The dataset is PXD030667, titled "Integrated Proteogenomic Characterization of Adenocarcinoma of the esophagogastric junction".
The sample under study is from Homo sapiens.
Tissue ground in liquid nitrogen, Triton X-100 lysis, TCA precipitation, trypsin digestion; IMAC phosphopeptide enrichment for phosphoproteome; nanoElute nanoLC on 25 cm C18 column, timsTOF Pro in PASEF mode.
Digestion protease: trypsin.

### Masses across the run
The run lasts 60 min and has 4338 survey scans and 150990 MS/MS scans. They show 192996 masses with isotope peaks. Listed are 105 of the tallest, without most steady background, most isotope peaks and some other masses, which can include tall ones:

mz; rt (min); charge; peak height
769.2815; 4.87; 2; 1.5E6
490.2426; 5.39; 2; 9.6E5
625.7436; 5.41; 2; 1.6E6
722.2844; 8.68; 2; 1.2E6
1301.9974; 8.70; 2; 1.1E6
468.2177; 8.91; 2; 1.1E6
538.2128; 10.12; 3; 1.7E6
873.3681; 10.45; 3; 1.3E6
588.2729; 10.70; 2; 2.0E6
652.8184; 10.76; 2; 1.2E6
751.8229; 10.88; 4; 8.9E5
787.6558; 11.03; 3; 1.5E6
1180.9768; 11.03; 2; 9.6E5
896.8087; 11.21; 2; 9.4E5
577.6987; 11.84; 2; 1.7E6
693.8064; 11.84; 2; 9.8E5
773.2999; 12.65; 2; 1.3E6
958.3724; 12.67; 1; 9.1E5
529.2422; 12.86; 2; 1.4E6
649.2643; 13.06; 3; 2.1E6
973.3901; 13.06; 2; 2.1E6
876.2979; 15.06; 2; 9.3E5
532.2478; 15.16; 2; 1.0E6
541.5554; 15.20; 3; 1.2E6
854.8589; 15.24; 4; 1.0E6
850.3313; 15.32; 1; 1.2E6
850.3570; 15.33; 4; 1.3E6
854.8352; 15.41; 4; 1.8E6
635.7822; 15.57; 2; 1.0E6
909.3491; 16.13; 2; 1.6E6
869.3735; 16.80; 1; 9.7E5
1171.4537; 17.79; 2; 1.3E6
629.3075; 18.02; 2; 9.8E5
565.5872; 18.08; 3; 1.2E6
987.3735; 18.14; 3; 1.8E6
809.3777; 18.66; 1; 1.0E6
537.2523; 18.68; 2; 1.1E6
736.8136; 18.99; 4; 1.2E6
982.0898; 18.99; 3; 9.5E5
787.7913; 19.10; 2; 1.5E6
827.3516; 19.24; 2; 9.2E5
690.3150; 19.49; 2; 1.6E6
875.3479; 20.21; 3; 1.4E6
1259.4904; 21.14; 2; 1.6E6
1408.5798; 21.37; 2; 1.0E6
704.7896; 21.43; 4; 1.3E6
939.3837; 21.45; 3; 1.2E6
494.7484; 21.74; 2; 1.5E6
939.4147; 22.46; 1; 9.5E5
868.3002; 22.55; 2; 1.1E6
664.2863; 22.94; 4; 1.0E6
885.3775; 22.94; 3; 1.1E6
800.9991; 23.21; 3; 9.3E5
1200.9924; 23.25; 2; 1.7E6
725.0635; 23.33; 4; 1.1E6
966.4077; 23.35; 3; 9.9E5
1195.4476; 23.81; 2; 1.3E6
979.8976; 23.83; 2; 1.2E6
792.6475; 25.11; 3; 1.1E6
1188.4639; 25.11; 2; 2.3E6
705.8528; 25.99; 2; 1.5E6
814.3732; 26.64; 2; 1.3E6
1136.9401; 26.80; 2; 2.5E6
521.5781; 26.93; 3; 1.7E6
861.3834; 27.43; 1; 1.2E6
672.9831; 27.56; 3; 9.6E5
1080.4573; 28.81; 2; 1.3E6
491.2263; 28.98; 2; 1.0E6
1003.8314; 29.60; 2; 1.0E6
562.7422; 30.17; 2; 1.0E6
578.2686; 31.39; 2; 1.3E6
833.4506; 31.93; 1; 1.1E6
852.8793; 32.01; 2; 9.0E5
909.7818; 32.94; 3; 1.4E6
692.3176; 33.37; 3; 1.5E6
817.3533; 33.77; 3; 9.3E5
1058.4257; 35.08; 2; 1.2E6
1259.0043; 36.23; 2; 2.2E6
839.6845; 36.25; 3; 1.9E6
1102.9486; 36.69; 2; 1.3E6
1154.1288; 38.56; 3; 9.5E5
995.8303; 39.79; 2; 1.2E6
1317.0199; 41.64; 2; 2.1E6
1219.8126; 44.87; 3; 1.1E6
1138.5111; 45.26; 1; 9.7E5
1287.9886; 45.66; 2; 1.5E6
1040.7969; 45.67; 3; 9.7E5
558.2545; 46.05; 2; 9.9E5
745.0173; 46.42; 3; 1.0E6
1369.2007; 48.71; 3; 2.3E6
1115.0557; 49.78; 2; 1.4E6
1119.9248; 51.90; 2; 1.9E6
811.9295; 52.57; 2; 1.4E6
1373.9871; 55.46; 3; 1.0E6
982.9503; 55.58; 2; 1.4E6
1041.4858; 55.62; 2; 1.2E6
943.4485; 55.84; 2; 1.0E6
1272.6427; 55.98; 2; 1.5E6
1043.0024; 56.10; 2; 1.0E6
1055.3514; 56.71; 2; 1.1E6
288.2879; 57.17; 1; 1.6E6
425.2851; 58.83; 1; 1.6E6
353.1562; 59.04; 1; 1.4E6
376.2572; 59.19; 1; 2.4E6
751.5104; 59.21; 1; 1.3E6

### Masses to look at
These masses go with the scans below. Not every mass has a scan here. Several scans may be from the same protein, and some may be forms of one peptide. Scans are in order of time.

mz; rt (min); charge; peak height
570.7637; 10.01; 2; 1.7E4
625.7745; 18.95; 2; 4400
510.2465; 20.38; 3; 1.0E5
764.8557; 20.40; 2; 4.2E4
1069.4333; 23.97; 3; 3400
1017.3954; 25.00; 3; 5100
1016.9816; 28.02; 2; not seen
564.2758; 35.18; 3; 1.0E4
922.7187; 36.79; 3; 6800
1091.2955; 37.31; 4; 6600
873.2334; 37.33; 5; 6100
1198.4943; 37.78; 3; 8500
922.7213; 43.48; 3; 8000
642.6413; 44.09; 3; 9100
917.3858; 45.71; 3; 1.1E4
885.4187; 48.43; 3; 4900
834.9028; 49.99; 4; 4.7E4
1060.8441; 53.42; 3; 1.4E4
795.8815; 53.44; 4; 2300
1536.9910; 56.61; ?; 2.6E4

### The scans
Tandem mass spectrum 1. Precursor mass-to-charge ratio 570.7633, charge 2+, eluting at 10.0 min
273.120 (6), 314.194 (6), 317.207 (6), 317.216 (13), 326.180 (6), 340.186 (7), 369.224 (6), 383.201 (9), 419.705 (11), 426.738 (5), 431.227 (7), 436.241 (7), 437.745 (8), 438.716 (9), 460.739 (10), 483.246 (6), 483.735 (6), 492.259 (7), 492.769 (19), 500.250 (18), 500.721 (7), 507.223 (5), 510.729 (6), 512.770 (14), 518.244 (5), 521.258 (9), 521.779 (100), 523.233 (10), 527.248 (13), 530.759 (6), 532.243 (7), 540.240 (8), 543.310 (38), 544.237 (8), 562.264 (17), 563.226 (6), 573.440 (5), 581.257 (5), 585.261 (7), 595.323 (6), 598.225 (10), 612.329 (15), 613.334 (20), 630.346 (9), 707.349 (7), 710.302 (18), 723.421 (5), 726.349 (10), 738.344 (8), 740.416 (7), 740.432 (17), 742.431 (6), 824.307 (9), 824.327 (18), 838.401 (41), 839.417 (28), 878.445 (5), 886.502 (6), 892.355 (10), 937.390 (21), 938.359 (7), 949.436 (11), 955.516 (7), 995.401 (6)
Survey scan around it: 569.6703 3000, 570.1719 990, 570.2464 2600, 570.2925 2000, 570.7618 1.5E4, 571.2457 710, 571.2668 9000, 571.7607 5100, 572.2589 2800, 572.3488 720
Assignment: SSQKS[+79.9663]PELGK, probability 0.99
From: Zinc finger protein 629 (ZNF629, Q9UEG4)
What each peak is:
y(3) 317.216
int(PEL) 340.186
y(7)++ 419.705
b(4) 431.227
y(8)++ 483.735
b(5)-H3PO4 500.250
y(9)-H2O++ 518.244
prec-H3PO4++ 521.779
y(9)++ 527.248
y(5) 543.310
b(5) 598.225
y(6)-H3PO4 612.329
y(6) 710.302
b(7)-H3PO4 726.349
y(7)-H3PO4 740.432
b(7) 824.327
y(7) 838.401
b(8)-H3PO4 839.417
b(8) 937.390
y(8)-NH3 949.436
y(9)-H3PO4 955.516

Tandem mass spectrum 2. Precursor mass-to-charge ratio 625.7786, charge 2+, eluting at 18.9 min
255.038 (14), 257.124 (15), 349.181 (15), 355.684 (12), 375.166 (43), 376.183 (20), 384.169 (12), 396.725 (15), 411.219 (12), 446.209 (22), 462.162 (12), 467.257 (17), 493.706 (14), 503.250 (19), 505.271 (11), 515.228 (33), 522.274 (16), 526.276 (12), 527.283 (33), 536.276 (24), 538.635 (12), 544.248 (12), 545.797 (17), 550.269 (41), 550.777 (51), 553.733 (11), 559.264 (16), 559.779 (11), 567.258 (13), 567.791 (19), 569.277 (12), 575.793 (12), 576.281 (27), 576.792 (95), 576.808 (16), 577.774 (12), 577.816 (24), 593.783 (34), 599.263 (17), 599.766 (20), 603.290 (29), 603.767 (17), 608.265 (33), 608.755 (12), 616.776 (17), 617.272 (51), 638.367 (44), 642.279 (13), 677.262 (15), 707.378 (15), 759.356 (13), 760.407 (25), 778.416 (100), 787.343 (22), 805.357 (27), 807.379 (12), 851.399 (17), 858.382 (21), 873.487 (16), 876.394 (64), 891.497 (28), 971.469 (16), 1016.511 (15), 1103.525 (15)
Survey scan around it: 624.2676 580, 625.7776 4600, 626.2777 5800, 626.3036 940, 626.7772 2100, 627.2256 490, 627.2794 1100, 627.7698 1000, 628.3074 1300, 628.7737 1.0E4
Assignment: M[+15.9949]NIAS[+79.9663]PGTVHK, probability 0.98
From: SNF-related serine/threonine-protein kinase (SNRK, Q9NRH2)
What each peak is:
b(3) 375.166
b(4) 446.209
y(4)-NH3 467.257
b(5)-H3PO4 515.228
prec-H3PO4++ 576.792
prec-CH4SO++ 593.783
prec-H2O++ 616.776
prec-NH3++ 617.272
y(6) 638.367
y(7)-H3PO4 707.378
y(8)-H3PO4 778.416
y(7)-H2O 787.343
y(7) 805.357
y(8)-H2O 858.382
y(8) 876.394
y(9)-H3PO4 891.497
y(9)-H2O 971.469
y(10) 1103.525

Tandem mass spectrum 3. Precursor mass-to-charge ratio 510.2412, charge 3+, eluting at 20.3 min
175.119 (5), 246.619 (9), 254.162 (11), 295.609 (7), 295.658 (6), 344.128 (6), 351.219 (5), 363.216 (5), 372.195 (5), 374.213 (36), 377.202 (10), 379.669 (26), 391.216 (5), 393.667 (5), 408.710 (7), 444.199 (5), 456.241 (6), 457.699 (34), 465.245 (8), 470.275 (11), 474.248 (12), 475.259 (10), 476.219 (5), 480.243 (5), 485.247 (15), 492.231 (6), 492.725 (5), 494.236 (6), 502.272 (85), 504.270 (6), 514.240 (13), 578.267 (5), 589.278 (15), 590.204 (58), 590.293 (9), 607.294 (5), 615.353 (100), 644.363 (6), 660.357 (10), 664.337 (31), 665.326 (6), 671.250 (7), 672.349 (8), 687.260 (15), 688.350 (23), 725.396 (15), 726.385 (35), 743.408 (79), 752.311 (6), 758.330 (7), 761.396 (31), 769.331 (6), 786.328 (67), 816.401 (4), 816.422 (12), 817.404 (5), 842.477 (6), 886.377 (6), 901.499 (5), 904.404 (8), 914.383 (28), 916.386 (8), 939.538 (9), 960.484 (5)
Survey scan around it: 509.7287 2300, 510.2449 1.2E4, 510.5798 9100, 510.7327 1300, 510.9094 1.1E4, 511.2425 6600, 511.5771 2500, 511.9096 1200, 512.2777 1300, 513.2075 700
Assignment: RHT[+79.9663]DPVQLQAAGR, probability 0.90
From: GRB2-related adapter protein 2 (GRAP2, O75791)
What each peak is:
y(1) 175.119
b(4)-H3PO4++ 246.619
b(4)++ 295.609
b(5)++ 344.128
y(4) 374.213
b(3)-H3PO4 377.202
b(6)++ 393.667
b(7)-H3PO4++ 408.710
b(7)++ 457.699
b(8)-H3PO4++ 465.245
y(9)++ 470.275
y(5)-NH3 485.247
b(4)-H3PO4 492.231
y(5) 502.272
b(8)++ 514.240
b(9)++ 578.267
b(5)-H3PO4 589.278
b(4) 590.204
y(6) 615.353
b(5) 687.260
b(6)-H3PO4 688.350
y(7)-NH3 726.385
y(7) 743.408
a(6) 758.330
b(6) 786.328
b(7)-H3PO4 816.401
y(8) 842.477
b(7) 914.383
y(9) 939.538

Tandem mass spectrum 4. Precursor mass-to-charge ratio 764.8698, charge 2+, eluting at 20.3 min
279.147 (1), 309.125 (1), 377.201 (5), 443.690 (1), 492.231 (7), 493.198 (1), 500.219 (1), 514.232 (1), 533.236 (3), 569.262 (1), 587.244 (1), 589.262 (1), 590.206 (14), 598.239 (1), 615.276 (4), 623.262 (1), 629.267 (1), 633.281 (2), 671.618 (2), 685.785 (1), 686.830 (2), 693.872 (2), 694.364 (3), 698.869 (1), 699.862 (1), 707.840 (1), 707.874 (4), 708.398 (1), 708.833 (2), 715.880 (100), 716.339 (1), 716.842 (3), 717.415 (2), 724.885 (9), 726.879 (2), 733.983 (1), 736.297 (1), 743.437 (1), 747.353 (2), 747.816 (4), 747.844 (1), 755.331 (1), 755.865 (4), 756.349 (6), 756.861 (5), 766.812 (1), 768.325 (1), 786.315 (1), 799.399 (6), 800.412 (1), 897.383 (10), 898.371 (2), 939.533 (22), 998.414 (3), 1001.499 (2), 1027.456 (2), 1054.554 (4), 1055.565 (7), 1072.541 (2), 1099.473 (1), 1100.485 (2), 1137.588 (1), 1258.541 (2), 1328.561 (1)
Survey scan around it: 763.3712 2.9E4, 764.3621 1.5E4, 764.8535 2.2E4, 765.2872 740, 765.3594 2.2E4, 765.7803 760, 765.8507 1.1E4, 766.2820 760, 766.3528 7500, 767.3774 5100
Same neutral mass as scan 3, at another charge and at about the same time. Shared peaks include scan 3's b(4), b(6), b(8)++ and y(9).
Assignment: RHT[+79.9663]DPVQLQAAGR, probability 0.99
From: GRB2-related adapter protein 2 (GRAP2, O75791)
What each peak is:
b(3)-H3PO4 377.201
b(4)-H3PO4 492.231
b(8)++ 514.232
b(9)-H2O++ 569.262
b(4) 590.206
y(12)++ 686.830
prec-H3PO4++ 715.880
prec-H2O++ 755.865
prec-NH3++ 756.349
b(6)-H2O 768.325
b(6) 786.315
y(9) 939.533
b(8) 1027.456
y(10) 1054.554
y(11)-H3PO4 1137.588

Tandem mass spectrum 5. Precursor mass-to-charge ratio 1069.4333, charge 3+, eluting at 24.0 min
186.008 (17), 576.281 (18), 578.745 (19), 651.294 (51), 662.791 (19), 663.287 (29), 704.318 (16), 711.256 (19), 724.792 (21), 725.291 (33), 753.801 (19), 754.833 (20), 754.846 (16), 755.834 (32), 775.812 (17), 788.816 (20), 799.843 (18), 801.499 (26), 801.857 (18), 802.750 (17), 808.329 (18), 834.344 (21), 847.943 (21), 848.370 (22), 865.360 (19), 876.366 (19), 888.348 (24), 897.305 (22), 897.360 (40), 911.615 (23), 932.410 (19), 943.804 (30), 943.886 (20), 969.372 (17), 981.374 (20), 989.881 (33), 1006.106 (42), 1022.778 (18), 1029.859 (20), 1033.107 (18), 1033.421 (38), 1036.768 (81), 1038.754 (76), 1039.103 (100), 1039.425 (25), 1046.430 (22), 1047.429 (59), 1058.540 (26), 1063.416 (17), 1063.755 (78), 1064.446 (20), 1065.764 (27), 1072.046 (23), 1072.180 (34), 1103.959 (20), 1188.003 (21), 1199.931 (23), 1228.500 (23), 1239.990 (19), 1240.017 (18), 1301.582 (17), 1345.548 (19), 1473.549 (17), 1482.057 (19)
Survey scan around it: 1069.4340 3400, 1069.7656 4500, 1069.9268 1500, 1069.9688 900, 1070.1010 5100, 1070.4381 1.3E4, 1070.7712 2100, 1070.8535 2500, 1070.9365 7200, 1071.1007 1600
Assignment: RASHPTAES[+79.9663]SSEQGASEADIDSDSGYC[+57.0215]SPK, probability 0.25 / RASHPTAESS[+79.9663]SEQGASEADIDSDSGYC[+57.0215]SPK, probability 0.20 / RAS[+79.9663]HPTAESSSEQGASEADIDSDSGYC[+57.0215]SPK, probability 0.20 / RASHPTAESSS[+79.9663]EQGASEADIDSDSGYC[+57.0215]SPK, probability 0.15 / other, probability 0.20
From: Selenocysteine insertion sequence-binding protein 2-like (SECISBP2L, Q93073), if the peptide is right
What each peak is for the leading candidate:
b(14)-H3PO4++ 704.318
b(13)++ 724.792
b(13)++ 13C 725.291
b(15)++ 788.816
b(17)-NH3++ 888.348
y(18)++ 943.886
b(19)-NH3++ 981.374
b(19)++ 989.881
prec-H3PO4+++ 1036.768
b(20)++ 1046.430
prec-H2O+++ 1063.416
prec-NH3+++ 1063.755
b(21)++ 1103.959
y(11) 1228.500
b(24)-NH3++ 1239.990
b(28)-NH3++ 1473.549
b(28)++ 1482.057

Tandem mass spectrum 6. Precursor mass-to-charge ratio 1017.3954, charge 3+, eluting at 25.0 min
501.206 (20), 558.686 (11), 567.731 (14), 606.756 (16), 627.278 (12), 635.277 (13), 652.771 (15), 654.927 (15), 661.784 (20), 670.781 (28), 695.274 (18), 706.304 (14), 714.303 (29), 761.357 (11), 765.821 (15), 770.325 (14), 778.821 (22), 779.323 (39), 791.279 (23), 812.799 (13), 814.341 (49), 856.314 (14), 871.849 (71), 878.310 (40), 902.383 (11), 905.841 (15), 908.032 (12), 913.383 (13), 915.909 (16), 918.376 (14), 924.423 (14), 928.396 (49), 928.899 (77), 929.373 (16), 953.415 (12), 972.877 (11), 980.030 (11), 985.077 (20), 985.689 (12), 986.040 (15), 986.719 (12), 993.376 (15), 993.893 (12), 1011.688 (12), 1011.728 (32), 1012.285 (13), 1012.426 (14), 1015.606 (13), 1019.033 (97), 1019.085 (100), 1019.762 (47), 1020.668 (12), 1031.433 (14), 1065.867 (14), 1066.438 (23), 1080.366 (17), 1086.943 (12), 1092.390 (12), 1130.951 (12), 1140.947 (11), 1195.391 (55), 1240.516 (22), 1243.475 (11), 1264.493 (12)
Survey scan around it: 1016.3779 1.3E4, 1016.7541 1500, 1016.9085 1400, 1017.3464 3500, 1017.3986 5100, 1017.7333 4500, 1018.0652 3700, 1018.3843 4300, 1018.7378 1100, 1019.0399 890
Assignment: ASHPTAESSSEQGASEADIDSDSGY[+79.9663]C[+57.0215]SPK, probability 0.80 / ASHPTAESSSEQGASEADIDSDSGYC[+57.0215]S[+79.9663]PK, probability 0.05
From: Selenocysteine insertion sequence-binding protein 2-like (SECISBP2L, Q93073)
What each peak is for the leading candidate:
b(12)++ 606.756
b(13)++ 635.277
b(14)-H2O++ 661.784
b(14)++ 670.781
b(15)++ 714.303
b(16)++ 778.821
b(16)++ 13C 779.323
y(6) 791.279
b(17)++ 814.341
b(18)++ 871.849
y(7) 878.310
b(19)++ 928.396
b(19)++ 13C 928.899
prec-NH3+++ 1011.728
b(11)-H2O 1066.438
y(9) 1080.366
b(22)++ 1086.943
y(10) 1195.391
y(23)++ 1243.475

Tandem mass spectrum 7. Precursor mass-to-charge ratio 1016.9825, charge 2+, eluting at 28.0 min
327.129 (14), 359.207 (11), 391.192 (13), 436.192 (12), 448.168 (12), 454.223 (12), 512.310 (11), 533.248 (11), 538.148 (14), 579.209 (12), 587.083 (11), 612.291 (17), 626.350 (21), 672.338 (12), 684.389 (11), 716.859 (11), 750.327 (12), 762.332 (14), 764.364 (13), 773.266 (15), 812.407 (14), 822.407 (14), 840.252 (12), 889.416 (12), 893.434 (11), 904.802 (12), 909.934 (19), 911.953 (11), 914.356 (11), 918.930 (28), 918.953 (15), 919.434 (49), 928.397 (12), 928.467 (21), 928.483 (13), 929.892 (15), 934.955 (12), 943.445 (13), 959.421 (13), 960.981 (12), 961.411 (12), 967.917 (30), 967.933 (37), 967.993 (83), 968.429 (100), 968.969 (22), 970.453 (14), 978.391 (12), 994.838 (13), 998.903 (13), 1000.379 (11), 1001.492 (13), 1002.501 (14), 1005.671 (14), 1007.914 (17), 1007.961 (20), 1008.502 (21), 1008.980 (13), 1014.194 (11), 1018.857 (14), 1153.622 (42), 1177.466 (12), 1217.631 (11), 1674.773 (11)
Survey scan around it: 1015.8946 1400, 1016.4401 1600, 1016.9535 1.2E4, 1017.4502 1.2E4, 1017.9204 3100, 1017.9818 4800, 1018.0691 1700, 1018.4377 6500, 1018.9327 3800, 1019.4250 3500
Assignment: APESQSVT[+79.9663]PKPLETEPSR, probability 0.40 / APESQS[+79.9663]VTPKPLETEPSR, probability 0.10 / APES[+79.9663]QSVTPKPLETEPSR, probability 0.10 / other, probability 0.40
From: Solute carrier family 41 member 3 (SLC41A3, Q96GZ6), if the peptide is right
What each peak is for the leading candidate:
y(3) 359.207
b(14)-H2O++ 764.364
y(8) 928.467
prec-H3PO4++ 967.993
prec-H2O++ 1007.961
y(10) 1153.622
b(12)-H3PO4 1217.631
b(15) 1674.773

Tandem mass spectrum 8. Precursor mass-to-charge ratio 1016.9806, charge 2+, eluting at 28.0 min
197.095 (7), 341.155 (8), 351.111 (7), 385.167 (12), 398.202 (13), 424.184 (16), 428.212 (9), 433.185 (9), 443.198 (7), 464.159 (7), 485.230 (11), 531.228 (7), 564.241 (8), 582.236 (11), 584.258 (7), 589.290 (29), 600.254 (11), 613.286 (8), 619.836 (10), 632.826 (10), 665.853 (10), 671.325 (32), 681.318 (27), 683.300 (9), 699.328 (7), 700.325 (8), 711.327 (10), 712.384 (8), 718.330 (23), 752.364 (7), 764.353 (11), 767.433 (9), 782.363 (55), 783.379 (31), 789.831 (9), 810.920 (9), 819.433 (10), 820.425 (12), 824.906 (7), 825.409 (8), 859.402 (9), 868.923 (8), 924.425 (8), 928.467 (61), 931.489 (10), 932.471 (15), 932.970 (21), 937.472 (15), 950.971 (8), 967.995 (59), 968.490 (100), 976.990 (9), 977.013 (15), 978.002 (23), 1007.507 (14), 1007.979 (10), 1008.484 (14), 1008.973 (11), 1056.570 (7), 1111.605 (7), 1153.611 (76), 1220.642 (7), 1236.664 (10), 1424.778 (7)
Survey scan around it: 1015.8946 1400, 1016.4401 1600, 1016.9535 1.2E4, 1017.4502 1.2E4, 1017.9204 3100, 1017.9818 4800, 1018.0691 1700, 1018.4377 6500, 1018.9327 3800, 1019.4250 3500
Assignment: APESQSVT[+79.9663]PKPLETEPSR, probability 0.99
From: Solute carrier family 41 member 3 (SLC41A3, Q96GZ6)
What each peak is:
b(4) 385.167
y(5) 589.290
b(6) 600.254
b(7)-H2O 681.318
b(7) 699.328
y(6)-H2O 700.325
y(6) 718.330
y(13)-NH3++ 752.364
b(14)-H2O++ 764.353
b(8)-H3PO4 782.363
y(15)-H3PO4++ 819.433
y(14)++ 824.906
y(14)++ 13C 825.409
y(15)-H2O++ 859.402
y(16)-NH3++ 924.425
y(8) 928.467
y(17)-H3PO4++ 932.471
y(17)-H3PO4++ 13C 932.970
prec-H3PO4++ 967.995
prec-H3PO4++ 13C 968.490
b(10)-H3PO4 1007.507
prec-H2O++ 1007.979
prec-H2O++ 13C 1008.484
y(9) 1056.570
y(10) 1153.611
y(11)-H3PO4 1236.664

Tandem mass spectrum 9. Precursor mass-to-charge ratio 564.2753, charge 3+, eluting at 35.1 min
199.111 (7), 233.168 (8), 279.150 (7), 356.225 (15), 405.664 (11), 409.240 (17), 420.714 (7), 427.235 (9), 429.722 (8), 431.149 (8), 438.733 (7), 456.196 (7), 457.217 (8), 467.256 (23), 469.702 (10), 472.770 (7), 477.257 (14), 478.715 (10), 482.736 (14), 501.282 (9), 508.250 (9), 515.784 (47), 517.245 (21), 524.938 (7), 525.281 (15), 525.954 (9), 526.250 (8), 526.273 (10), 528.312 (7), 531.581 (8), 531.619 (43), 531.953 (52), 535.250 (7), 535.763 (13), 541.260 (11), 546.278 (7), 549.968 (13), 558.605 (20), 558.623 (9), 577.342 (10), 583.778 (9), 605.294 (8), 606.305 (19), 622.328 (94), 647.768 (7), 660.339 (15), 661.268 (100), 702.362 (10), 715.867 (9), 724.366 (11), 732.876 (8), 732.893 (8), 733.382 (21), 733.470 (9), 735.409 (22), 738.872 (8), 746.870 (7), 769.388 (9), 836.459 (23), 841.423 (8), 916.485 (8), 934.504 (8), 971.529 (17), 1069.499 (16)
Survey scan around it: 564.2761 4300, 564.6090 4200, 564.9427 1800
Assignment: KLS[+79.9663]DHPPTLPLQQH, probability 0.99
From: GRB2-related adapter protein 2 (GRAP2, O75791)
What each peak is:
int(PPTL) 409.240
b(8)-H3PO4++ 429.722
y(8)++ 467.256
b(8)-H2O++ 469.702
b(8)++ 478.715
y(4)-NH3 508.250
y(9)++ 515.784
y(4) 525.281
b(9)-H2O++ 526.250
prec-H3PO4+++ 531.619
prec-H3PO4+++ 13C 531.953
b(9)++ 535.250
prec-NH3+++ 558.605
b(10)++ 583.778
y(5)-NH3 605.294
y(5) 622.328
b(6)-H3PO4 660.339
b(5) 661.268
y(13)-H3PO4++ 732.876
y(6) 735.409
y(7) 836.459
y(8)-NH3 916.485
b(9)-H3PO4 971.529
b(9) 1069.499

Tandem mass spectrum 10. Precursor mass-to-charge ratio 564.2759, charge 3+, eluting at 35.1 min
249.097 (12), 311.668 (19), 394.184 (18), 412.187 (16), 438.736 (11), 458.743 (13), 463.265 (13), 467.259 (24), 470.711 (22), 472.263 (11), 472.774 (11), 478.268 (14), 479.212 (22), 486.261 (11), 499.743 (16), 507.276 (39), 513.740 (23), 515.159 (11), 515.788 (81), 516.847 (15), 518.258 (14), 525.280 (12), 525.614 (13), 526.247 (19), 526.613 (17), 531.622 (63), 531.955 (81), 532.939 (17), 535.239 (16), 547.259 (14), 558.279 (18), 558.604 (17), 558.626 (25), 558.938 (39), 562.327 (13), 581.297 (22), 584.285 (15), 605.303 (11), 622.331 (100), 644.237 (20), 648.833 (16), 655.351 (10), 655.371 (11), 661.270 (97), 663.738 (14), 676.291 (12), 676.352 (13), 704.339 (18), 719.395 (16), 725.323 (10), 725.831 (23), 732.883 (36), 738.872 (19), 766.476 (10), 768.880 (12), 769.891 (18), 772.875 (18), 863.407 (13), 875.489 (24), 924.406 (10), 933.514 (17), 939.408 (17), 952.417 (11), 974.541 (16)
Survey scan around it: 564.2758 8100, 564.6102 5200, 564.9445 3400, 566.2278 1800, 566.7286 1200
Same precursor as scan 9 and at about the same time. Recurring here: that scan's b(5), y(4), y(5), y(8)++ and y(9)++.
Assignment: KLS[+79.9663]DHPPTLPLQQH, probability 0.99
From: GRB2-related adapter protein 2 (GRAP2, O75791)
What each peak is:
y(5)++ 311.668
y(3)-H2O 394.184
y(3) 412.187
y(8)-NH3++ 458.743
y(8)++ 467.259
y(9)-NH3++ 507.276
y(9)++ 515.788
y(4) 525.280
b(9)-H2O++ 526.247
prec-H3PO4+++ 531.622
prec-H3PO4+++ 13C 531.955
prec-H2O+++ 558.279
prec-NH3+++ 558.604
y(5)-NH3 605.303
y(5) 622.331
b(5)-NH3 644.237
b(12)-H3PO4++ 655.371
b(5) 661.270
b(13)-H3PO4++ 719.395
y(12)++ 725.323
y(13)-H3PO4++ 732.883
y(13)-H2O++ 772.875
y(8) 933.514
b(8)-NH3 939.408

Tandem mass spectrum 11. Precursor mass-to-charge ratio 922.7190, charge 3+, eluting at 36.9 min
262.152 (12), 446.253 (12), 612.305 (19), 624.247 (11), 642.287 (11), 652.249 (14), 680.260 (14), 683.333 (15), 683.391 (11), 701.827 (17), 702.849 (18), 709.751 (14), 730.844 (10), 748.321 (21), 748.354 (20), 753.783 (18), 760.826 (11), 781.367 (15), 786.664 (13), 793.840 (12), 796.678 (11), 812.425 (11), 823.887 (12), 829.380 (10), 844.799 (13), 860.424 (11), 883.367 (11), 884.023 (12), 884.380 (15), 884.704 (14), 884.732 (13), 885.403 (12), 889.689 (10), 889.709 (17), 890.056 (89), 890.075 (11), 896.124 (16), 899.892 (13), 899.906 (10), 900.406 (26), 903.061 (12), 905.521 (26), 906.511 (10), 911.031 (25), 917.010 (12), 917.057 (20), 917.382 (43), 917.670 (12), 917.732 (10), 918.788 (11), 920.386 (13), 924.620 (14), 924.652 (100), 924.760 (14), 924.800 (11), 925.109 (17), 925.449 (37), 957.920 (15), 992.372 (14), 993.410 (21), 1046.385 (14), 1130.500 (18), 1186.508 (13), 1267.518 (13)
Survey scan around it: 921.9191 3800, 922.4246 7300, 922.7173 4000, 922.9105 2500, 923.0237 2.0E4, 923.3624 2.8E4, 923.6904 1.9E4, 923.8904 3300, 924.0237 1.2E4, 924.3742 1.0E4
Assignment: GGS[+79.9663]LDINDGHC[+57.0215]GTGLGSEM[+15.9949]NAALMHR, probability 0.55 / other, probability 0.45
From: GRB2-related adapter protein 2 (GRAP2, O75791), if the peptide is right
What each peak is:
y(13)++ 701.827
y(7) 812.425
y(24)+++ 884.704
prec-H3PO4+++ 890.056
prec-NH3+++ 917.057
y(18)++ 957.920
b(10) 1046.385
y(22)++ 1186.508

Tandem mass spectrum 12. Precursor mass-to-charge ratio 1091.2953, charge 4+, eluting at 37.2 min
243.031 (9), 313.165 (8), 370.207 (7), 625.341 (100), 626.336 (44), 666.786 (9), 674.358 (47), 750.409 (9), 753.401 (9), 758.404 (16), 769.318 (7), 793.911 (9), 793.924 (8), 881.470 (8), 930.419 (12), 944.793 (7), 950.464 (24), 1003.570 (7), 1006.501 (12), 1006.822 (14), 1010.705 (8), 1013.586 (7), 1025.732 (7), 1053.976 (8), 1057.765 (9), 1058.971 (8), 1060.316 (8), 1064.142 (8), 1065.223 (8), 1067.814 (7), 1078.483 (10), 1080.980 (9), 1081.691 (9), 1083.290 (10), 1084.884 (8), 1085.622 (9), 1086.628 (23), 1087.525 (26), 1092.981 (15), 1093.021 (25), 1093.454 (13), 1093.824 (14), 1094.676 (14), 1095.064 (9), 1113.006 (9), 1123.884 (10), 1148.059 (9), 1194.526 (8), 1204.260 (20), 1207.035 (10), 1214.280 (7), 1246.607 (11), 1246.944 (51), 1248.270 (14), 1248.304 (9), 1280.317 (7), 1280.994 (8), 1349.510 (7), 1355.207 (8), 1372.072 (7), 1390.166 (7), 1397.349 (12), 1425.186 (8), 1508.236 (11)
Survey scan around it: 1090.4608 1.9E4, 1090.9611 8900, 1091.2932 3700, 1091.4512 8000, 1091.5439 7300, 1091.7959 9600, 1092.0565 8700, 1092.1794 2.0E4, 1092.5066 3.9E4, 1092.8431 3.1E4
Assignment: KLSDHPPTLPLQQHQHQPQPPQY[+79.9663]APAPQQLQQPPQQR, probability 0.50 / KLS[+79.9663]DHPPTLPLQQHQHQPQPPQYAPAPQQLQQPPQQR, probability 0.05 / other, probability 0.45
From: GRB2-related adapter protein 2 (GRAP2, O75791), if the peptide is right
What each peak is for the leading candidate:
int(LQQ) 370.207
y(5) 625.341
y(11)++ 674.358
y(6) 753.401
y(13)++ 758.404
y(14)++ 793.924
b(32)+++ 1246.607
b(26)++ 1508.236

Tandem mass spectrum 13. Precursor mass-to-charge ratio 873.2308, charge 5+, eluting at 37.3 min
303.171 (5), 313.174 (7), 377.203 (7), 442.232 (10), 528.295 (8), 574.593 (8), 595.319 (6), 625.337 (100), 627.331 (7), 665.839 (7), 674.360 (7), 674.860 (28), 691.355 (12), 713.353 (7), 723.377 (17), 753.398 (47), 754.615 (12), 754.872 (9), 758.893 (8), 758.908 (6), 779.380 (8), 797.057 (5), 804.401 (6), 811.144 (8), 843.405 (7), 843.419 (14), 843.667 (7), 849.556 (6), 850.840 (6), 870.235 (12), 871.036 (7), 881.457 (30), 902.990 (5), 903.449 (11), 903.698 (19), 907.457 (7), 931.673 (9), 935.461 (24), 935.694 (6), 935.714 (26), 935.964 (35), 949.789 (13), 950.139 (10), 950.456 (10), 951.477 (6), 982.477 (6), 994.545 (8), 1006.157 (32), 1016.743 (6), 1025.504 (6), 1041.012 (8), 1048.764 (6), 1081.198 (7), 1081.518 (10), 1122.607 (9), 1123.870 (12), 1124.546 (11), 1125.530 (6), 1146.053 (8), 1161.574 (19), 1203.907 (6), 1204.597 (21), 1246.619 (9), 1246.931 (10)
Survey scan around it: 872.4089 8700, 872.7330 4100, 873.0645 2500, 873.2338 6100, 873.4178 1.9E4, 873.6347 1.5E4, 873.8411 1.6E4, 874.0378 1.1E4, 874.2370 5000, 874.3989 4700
Assignment: KLS[+79.9663]DHPPTLPLQQHQHQPQPPQYAPAPQQLQQPPQQR, probability 0.50 / KLSDHPPTLPLQQHQHQPQPPQY[+79.9663]APAPQQLQQPPQQR, probability 0.20 / KLSDHPPT[+79.9663]LPLQQHQHQPQPPQYAPAPQQLQQPPQQR, probability 0.20
From: GRB2-related adapter protein 2 (GRAP2, O75791)
What each peak is for the leading candidate:
y(5)++ 313.174
y(6)++ 377.203
y(4) 528.295
int(PQQLQ) 595.319
y(5) 625.337
y(11)-NH3++ 665.839
y(11)++ 674.360
int(PQQLQQ) 723.377
y(6) 753.398
y(7) 881.457
b(24)+++ 949.789
y(8) 994.545
y(9) 1122.607
b(19)++ 1146.053
b(31)+++ 1203.907
y(21)-NH3++ 1204.597
b(32)+++ 1246.619

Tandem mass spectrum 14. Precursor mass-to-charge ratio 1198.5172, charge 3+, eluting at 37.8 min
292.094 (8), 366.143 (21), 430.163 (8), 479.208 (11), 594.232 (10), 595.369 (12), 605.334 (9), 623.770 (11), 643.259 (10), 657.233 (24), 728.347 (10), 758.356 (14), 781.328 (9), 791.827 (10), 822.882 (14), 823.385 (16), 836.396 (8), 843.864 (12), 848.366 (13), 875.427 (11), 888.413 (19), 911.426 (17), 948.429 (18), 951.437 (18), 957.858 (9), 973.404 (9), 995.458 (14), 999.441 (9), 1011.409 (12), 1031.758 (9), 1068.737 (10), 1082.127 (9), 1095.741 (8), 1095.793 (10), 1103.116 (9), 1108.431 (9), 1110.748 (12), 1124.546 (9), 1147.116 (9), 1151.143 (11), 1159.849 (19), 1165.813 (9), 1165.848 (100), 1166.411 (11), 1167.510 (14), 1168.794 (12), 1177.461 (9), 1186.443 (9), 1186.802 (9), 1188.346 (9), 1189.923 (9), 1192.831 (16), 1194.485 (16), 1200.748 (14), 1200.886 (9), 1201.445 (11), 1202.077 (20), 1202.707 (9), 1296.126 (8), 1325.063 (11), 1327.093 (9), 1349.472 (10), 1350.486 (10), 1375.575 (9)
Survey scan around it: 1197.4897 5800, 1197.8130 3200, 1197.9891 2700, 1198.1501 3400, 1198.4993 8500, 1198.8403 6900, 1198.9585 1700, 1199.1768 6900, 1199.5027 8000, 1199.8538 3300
Assignment: STASDKEEVKPDDLEWASQQS[+79.9663]TETGSLDGSC[+57.0215]R, probability 0.15 / STASDKEEVKPDDLEWASQQSTETGS[+79.9663]LDGSC[+57.0215]R, probability 0.15 / STASDKEEVKPDDLEWASQQST[+79.9663]ETGSLDGSC[+57.0215]R, probability 0.10 / STASDKEEVKPDDLEWASQQSTET[+79.9663]GSLDGSC[+57.0215]R, probability 0.10 / other, probability 0.50
From: Selenocysteine insertion sequence-binding protein 2-like (SECISBP2L, Q93073), if the peptide is right
What each peak is for the leading candidate:
y(4) 479.208
y(5) 594.232
b(14)++ 758.356
b(15)++ 822.882
b(15)++ 13C 823.385
b(8) 848.366
b(17)++ 951.437
prec-H3PO4+++ 1165.848
prec-NH3+++ 1192.831

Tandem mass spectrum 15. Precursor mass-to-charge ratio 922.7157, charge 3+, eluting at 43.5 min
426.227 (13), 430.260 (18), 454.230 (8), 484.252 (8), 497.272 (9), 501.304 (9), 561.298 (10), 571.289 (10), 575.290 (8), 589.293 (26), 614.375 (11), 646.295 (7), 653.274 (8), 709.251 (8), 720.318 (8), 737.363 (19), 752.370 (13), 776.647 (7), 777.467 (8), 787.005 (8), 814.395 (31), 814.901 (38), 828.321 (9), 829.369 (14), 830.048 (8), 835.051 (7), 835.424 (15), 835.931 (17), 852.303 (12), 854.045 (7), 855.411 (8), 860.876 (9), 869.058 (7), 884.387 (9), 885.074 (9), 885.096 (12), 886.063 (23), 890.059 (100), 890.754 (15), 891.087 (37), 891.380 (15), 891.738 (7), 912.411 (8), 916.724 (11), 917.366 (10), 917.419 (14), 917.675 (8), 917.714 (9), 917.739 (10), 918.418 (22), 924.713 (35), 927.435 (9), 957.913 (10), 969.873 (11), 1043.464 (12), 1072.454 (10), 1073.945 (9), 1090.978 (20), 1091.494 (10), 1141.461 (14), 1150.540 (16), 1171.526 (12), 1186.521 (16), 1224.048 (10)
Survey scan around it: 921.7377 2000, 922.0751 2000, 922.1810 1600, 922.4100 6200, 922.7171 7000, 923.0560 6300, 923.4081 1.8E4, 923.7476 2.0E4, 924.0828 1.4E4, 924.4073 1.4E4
Assignment: GGS[+79.9663]LDINDGHC[+57.0215]GTGLGSEM[+15.9949]NAALMHR, probability 0.35 / GGS[+79.9663]LDINDGHC[+57.0215]GTGLGSEMNAALM[+15.9949]HR, probability 0.20 / other, probability 0.45
From: GRB2-related adapter protein 2 (GRAP2, O75791), if the peptide is right
What each peak is for the leading candidate:
y(14)++ 752.370
b(8) 852.303
y(16)++ 860.876
prec-H3PO4+++ 890.059
prec-H2O+++ 916.724
y(18)++ 957.913
y(20)++ 1072.454
y(22)++ 1186.521

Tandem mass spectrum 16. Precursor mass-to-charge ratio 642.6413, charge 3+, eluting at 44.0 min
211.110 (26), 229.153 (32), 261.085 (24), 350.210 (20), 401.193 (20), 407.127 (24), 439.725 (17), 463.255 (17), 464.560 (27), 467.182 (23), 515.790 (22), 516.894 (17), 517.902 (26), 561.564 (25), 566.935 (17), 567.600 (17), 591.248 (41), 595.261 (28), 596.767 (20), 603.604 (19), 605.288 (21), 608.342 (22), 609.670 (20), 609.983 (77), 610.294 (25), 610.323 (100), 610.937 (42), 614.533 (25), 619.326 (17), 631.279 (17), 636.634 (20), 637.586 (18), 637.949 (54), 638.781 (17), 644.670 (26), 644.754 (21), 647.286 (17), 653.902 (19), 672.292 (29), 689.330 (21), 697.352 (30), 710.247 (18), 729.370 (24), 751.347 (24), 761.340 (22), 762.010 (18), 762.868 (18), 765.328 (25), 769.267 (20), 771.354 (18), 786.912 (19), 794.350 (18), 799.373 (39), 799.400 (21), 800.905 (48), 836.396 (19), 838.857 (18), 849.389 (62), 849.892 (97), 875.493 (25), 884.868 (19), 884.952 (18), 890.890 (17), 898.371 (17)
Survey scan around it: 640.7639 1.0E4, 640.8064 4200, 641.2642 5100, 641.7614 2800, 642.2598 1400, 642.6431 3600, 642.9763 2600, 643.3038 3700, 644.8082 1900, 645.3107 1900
Assignment: RLDS[+79.9663]C[+57.0215]GKPGELGLPHPL, probability 0.25 / other, probability 0.75
From: Solute carrier family 41 member 3 (SLC41A3, Q96GZ6), if the peptide is right
What each peak is:
y(2) 229.153
y(4) 463.255
prec-H3PO4+++ 609.983
prec-H2O+++ 636.634
b(11)++ 647.286
b(6) 769.267
y(14)++ 771.354
b(7)-H3PO4 799.373
b(15)++ 849.389
b(15)++ 13C 849.892
y(8) 875.493

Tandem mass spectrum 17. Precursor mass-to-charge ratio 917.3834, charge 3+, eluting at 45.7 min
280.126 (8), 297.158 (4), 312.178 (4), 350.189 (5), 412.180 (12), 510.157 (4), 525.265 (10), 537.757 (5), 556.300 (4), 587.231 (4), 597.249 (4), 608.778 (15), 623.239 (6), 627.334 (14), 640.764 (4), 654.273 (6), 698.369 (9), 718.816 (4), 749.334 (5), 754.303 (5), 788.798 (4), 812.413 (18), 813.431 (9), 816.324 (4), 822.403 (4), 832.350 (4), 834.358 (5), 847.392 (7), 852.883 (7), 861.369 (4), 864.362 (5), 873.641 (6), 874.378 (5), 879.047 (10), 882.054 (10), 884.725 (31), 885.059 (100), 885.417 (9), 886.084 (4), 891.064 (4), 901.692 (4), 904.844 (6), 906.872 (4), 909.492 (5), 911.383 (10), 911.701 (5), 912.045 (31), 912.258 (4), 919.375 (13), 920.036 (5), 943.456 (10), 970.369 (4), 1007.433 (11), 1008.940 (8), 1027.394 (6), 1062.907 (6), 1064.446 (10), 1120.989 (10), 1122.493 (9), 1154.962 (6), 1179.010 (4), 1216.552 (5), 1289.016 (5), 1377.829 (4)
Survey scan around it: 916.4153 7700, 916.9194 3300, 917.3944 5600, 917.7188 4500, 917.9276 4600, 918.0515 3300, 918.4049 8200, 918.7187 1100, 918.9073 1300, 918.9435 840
Assignment: GGS[+79.9663]LDINDGHC[+57.0215]GTGLGSEMNAALMHR, probability 0.90
From: GRB2-related adapter protein 2 (GRAP2, O75791)
What each peak is:
b(4)-H3PO4 297.158
y(2) 312.178
b(5)-H3PO4 412.180
b(5) 510.157
b(6)-H3PO4 525.265
y(4) 556.300
y(11)++ 608.778
b(6) 623.239
y(5) 627.334
y(6) 698.369
b(15)-H3PO4++ 718.816
y(7) 812.413
y(16)++ 852.883
prec-H3PO4+++ 884.725
prec-H2O+++ 911.383
prec-NH3+++ 911.701
y(8) 943.456
y(19)++ 1007.433
y(20)++ 1064.446
y(21)++ 1120.989
y(11) 1216.552

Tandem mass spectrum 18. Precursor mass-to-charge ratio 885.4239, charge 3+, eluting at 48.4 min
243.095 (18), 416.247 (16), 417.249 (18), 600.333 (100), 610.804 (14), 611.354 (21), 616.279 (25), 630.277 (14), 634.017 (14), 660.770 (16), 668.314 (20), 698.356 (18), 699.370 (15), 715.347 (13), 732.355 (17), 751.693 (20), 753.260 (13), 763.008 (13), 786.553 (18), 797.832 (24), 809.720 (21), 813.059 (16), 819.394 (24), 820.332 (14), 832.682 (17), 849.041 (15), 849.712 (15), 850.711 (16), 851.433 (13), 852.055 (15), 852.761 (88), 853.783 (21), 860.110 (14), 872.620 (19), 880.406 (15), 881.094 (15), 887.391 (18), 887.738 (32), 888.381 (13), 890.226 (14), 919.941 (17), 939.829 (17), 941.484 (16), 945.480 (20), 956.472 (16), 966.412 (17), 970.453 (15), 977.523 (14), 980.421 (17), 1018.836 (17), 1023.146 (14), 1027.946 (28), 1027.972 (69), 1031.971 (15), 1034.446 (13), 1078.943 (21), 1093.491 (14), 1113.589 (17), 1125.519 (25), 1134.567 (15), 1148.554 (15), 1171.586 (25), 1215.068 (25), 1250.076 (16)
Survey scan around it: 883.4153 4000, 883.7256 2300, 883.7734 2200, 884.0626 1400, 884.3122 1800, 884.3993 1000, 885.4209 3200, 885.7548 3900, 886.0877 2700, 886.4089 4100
Assignment: RAS[+79.9663]LEEIENHPWLQGVDPSPATK, probability 0.60 / other, probability 0.40
From: SNF-related serine/threonine-protein kinase (SNRK, Q9NRH2), if the peptide is right
What each peak is:
y(4) 416.247
y(6) 600.333
b(10)++ 630.277
y(13)++ 698.356
prec-H3PO4+++ 852.761
b(16)++ 970.453
b(17)++ 1027.972

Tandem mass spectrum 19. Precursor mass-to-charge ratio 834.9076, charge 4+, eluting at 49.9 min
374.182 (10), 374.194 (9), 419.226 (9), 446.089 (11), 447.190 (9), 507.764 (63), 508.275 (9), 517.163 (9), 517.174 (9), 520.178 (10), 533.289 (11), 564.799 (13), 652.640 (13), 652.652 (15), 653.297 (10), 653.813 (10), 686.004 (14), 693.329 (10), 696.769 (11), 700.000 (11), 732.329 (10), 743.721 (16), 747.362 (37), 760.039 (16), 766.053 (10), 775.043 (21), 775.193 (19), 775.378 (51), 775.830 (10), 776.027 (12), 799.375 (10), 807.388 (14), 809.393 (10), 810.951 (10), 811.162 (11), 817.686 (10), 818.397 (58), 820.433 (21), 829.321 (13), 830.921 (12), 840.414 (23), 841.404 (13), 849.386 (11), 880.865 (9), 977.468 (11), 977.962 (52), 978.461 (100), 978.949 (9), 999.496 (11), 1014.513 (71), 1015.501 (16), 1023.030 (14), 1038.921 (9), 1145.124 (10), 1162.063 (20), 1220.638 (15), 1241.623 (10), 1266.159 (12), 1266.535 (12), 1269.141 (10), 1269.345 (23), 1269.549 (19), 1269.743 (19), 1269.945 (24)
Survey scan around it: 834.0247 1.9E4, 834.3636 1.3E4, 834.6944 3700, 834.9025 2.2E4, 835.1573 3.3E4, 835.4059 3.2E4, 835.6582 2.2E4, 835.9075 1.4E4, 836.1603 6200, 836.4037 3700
Assignment: RLDS[+79.9663]C[+57.0215]GKPGELGLPHPLSTGGLPVASEDGALR, probability 0.90
From: Solute carrier family 41 member 3 (SLC41A3, Q96GZ6)
What each peak is:
y(7)++ 374.182
y(10)++ 507.764
b(13)++ 732.329
y(7) 747.362
b(22)+++ 775.043
b(22)+++ 13C 775.378
b(7)-H3PO4 799.375
b(23)+++ 807.388
y(8) 818.397
y(17)++ 820.433
b(24)+++ 840.414
b(15)++ 849.386
b(19)-H3PO4++ 999.496
y(10) 1014.513
b(22)++ 1162.063
y(25)++ 1220.638
y(13) 1241.623

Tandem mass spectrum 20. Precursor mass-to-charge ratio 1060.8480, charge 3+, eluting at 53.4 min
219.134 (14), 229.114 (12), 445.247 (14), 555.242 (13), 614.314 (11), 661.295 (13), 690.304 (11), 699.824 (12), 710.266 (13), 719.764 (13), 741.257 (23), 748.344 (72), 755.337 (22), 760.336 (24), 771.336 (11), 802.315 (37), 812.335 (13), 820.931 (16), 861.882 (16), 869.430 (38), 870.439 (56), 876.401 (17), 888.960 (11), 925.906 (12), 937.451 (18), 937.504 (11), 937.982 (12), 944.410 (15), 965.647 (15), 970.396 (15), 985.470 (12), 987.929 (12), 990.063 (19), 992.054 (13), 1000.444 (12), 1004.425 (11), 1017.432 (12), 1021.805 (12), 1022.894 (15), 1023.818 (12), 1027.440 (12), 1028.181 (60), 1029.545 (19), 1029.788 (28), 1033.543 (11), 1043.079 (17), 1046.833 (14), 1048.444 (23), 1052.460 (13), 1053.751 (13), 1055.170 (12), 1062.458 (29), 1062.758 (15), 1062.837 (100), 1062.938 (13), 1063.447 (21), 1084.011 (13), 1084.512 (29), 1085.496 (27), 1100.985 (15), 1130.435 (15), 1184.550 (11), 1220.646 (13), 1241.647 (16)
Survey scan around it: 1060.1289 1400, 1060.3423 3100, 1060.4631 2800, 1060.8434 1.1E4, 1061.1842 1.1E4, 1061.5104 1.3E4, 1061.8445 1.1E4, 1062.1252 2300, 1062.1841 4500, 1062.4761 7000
Relative to scan 19, this peptide measures about 156.08 Da lighter. Shared peaks include that scan's y(13) and y(25)++. Moved by the same mass, divided by the ion's charge: that scan's b(15)++ to 771.336 (b(14)++ here), b(22)++ to 1084.011 (b(21)++ here).
Assignment: LDS[+79.9663]C[+57.0215]GKPGELGLPHPLSTGGLPVASEDGALR, probability 0.85 / other, probability 0.15
From: Solute carrier family 41 member 3 (SLC41A3, Q96GZ6)
What each peak is:
b(2) 229.114
b(6) 741.257
b(14)++ 771.336
b(16)++ 876.401
y(18)++ 888.960
y(19)++ 937.504
prec-H3PO4+++ 1028.181
prec-NH3+++ 1055.170
b(21)++ 1084.011
b(21)++ 13C 1084.512
y(25)++ 1220.646
y(13) 1241.647

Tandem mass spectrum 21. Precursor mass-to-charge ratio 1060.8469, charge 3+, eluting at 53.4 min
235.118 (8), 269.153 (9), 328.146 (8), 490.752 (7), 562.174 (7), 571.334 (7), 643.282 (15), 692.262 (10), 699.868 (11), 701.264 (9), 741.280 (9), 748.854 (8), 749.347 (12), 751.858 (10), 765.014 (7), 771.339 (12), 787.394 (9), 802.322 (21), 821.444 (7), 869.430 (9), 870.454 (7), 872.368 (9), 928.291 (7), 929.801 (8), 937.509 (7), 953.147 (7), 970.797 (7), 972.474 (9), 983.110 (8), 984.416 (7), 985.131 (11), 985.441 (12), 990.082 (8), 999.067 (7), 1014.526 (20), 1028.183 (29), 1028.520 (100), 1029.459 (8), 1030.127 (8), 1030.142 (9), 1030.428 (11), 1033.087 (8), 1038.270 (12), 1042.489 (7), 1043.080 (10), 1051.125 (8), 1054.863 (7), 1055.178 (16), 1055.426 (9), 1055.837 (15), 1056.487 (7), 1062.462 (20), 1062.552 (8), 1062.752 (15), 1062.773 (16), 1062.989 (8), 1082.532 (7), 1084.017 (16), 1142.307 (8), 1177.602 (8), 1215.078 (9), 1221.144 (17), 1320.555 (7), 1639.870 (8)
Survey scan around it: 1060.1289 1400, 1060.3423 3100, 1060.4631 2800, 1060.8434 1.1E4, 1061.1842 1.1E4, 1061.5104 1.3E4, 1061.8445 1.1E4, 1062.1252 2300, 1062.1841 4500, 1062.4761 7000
Same precursor as scan 20 and at about the same time. The peaks in common include that scan's b(14)++, b(21)++ and y(19)++.
Assignment: LDS[+79.9663]C[+57.0215]GKPGELGLPHPLSTGGLPVASEDGALR, probability 0.60 / other, probability 0.40
From: Solute carrier family 41 member 3 (SLC41A3, Q96GZ6), if the peptide is right
What each peak is:
b(6)-H3PO4 643.282
b(14)++ 771.339
y(19)++ 937.509
y(10) 1014.526
prec-H3PO4+++ 1028.183
prec-H3PO4+++ 13C 1028.520
prec-H2O+++ 1054.863
prec-NH3+++ 1055.178
b(21)++ 1084.017
y(17) 1639.870

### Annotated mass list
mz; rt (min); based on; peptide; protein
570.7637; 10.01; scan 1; SSQKS[+79.9663]PELGK; ZNF629
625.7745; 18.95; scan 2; M[+15.9949]NIAS[+79.9663]PGTVHK; SNRK
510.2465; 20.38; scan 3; RHT[+79.9663]DPVQLQAAGR; GRAP2
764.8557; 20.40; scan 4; RHT[+79.9663]DPVQLQAAGR; GRAP2
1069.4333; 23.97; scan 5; RASHPTAES[+79.9663]SSEQGASEADIDSDSGYC[+57.0215]SPK (only a guess); SECISBP2L, if the peptide is right
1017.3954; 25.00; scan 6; ASHPTAESSSEQGASEADIDSDSGY[+79.9663]C[+57.0215]SPK (site uncertain); SECISBP2L
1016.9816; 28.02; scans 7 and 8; APESQSVT[+79.9663]PKPLETEPSR; SLC41A3
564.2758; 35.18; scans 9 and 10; KLS[+79.9663]DHPPTLPLQQH; GRAP2
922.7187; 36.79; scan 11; GGS[+79.9663]LDINDGHC[+57.0215]GTGLGSEM[+15.9949]NAALMHR (uncertain); GRAP2, if the peptide is right
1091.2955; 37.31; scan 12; KLSDHPPTLPLQQHQHQPQPPQY[+79.9663]APAPQQLQQPPQQR (only a guess); GRAP2, if the peptide is right
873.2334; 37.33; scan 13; KLS[+79.9663]DHPPTLPLQQHQHQPQPPQYAPAPQQLQQPPQQR (site uncertain); GRAP2
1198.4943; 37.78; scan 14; STASDKEEVKPDDLEWASQQS[+79.9663]TETGSLDGSC[+57.0215]R (only a guess); SECISBP2L, if the peptide is right
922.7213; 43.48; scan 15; GGS[+79.9663]LDINDGHC[+57.0215]GTGLGSEM[+15.9949]NAALMHR (only a guess); GRAP2, if the peptide is right
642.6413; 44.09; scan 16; RLDS[+79.9663]C[+57.0215]GKPGELGLPHPL (only a guess); SLC41A3, if the peptide is right
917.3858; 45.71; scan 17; GGS[+79.9663]LDINDGHC[+57.0215]GTGLGSEMNAALMHR; GRAP2
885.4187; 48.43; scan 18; RAS[+79.9663]LEEIENHPWLQGVDPSPATK (uncertain); SNRK, if the peptide is right
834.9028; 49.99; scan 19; RLDS[+79.9663]C[+57.0215]GKPGELGLPHPLSTGGLPVASEDGALR; SLC41A3
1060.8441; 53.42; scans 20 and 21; LDS[+79.9663]C[+57.0215]GKPGELGLPHPLSTGGLPVASEDGALR; SLC41A3
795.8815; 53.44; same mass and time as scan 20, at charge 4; LDS[+79.9663]C[+57.0215]GKPGELGLPHPLSTGGLPVASEDGALR; SLC41A3
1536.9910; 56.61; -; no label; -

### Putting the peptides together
- Scans 3, 4, 9, 10, 13 and 17: 4 peptides of GRB2-related adapter protein 2 (GRAP2, O75791). These scans cover residues 185-221 and 234-272 of its 330 residues. Scans 11, 12 and 15 may belong here too.
- Scans 8, 19 and 20: 3 peptides of Solute carrier family 41 member 3 (SLC41A3, Q96GZ6). These scans cover residues 10-59 of its 507 residues. Scans 7, 16 and 21 may belong here too.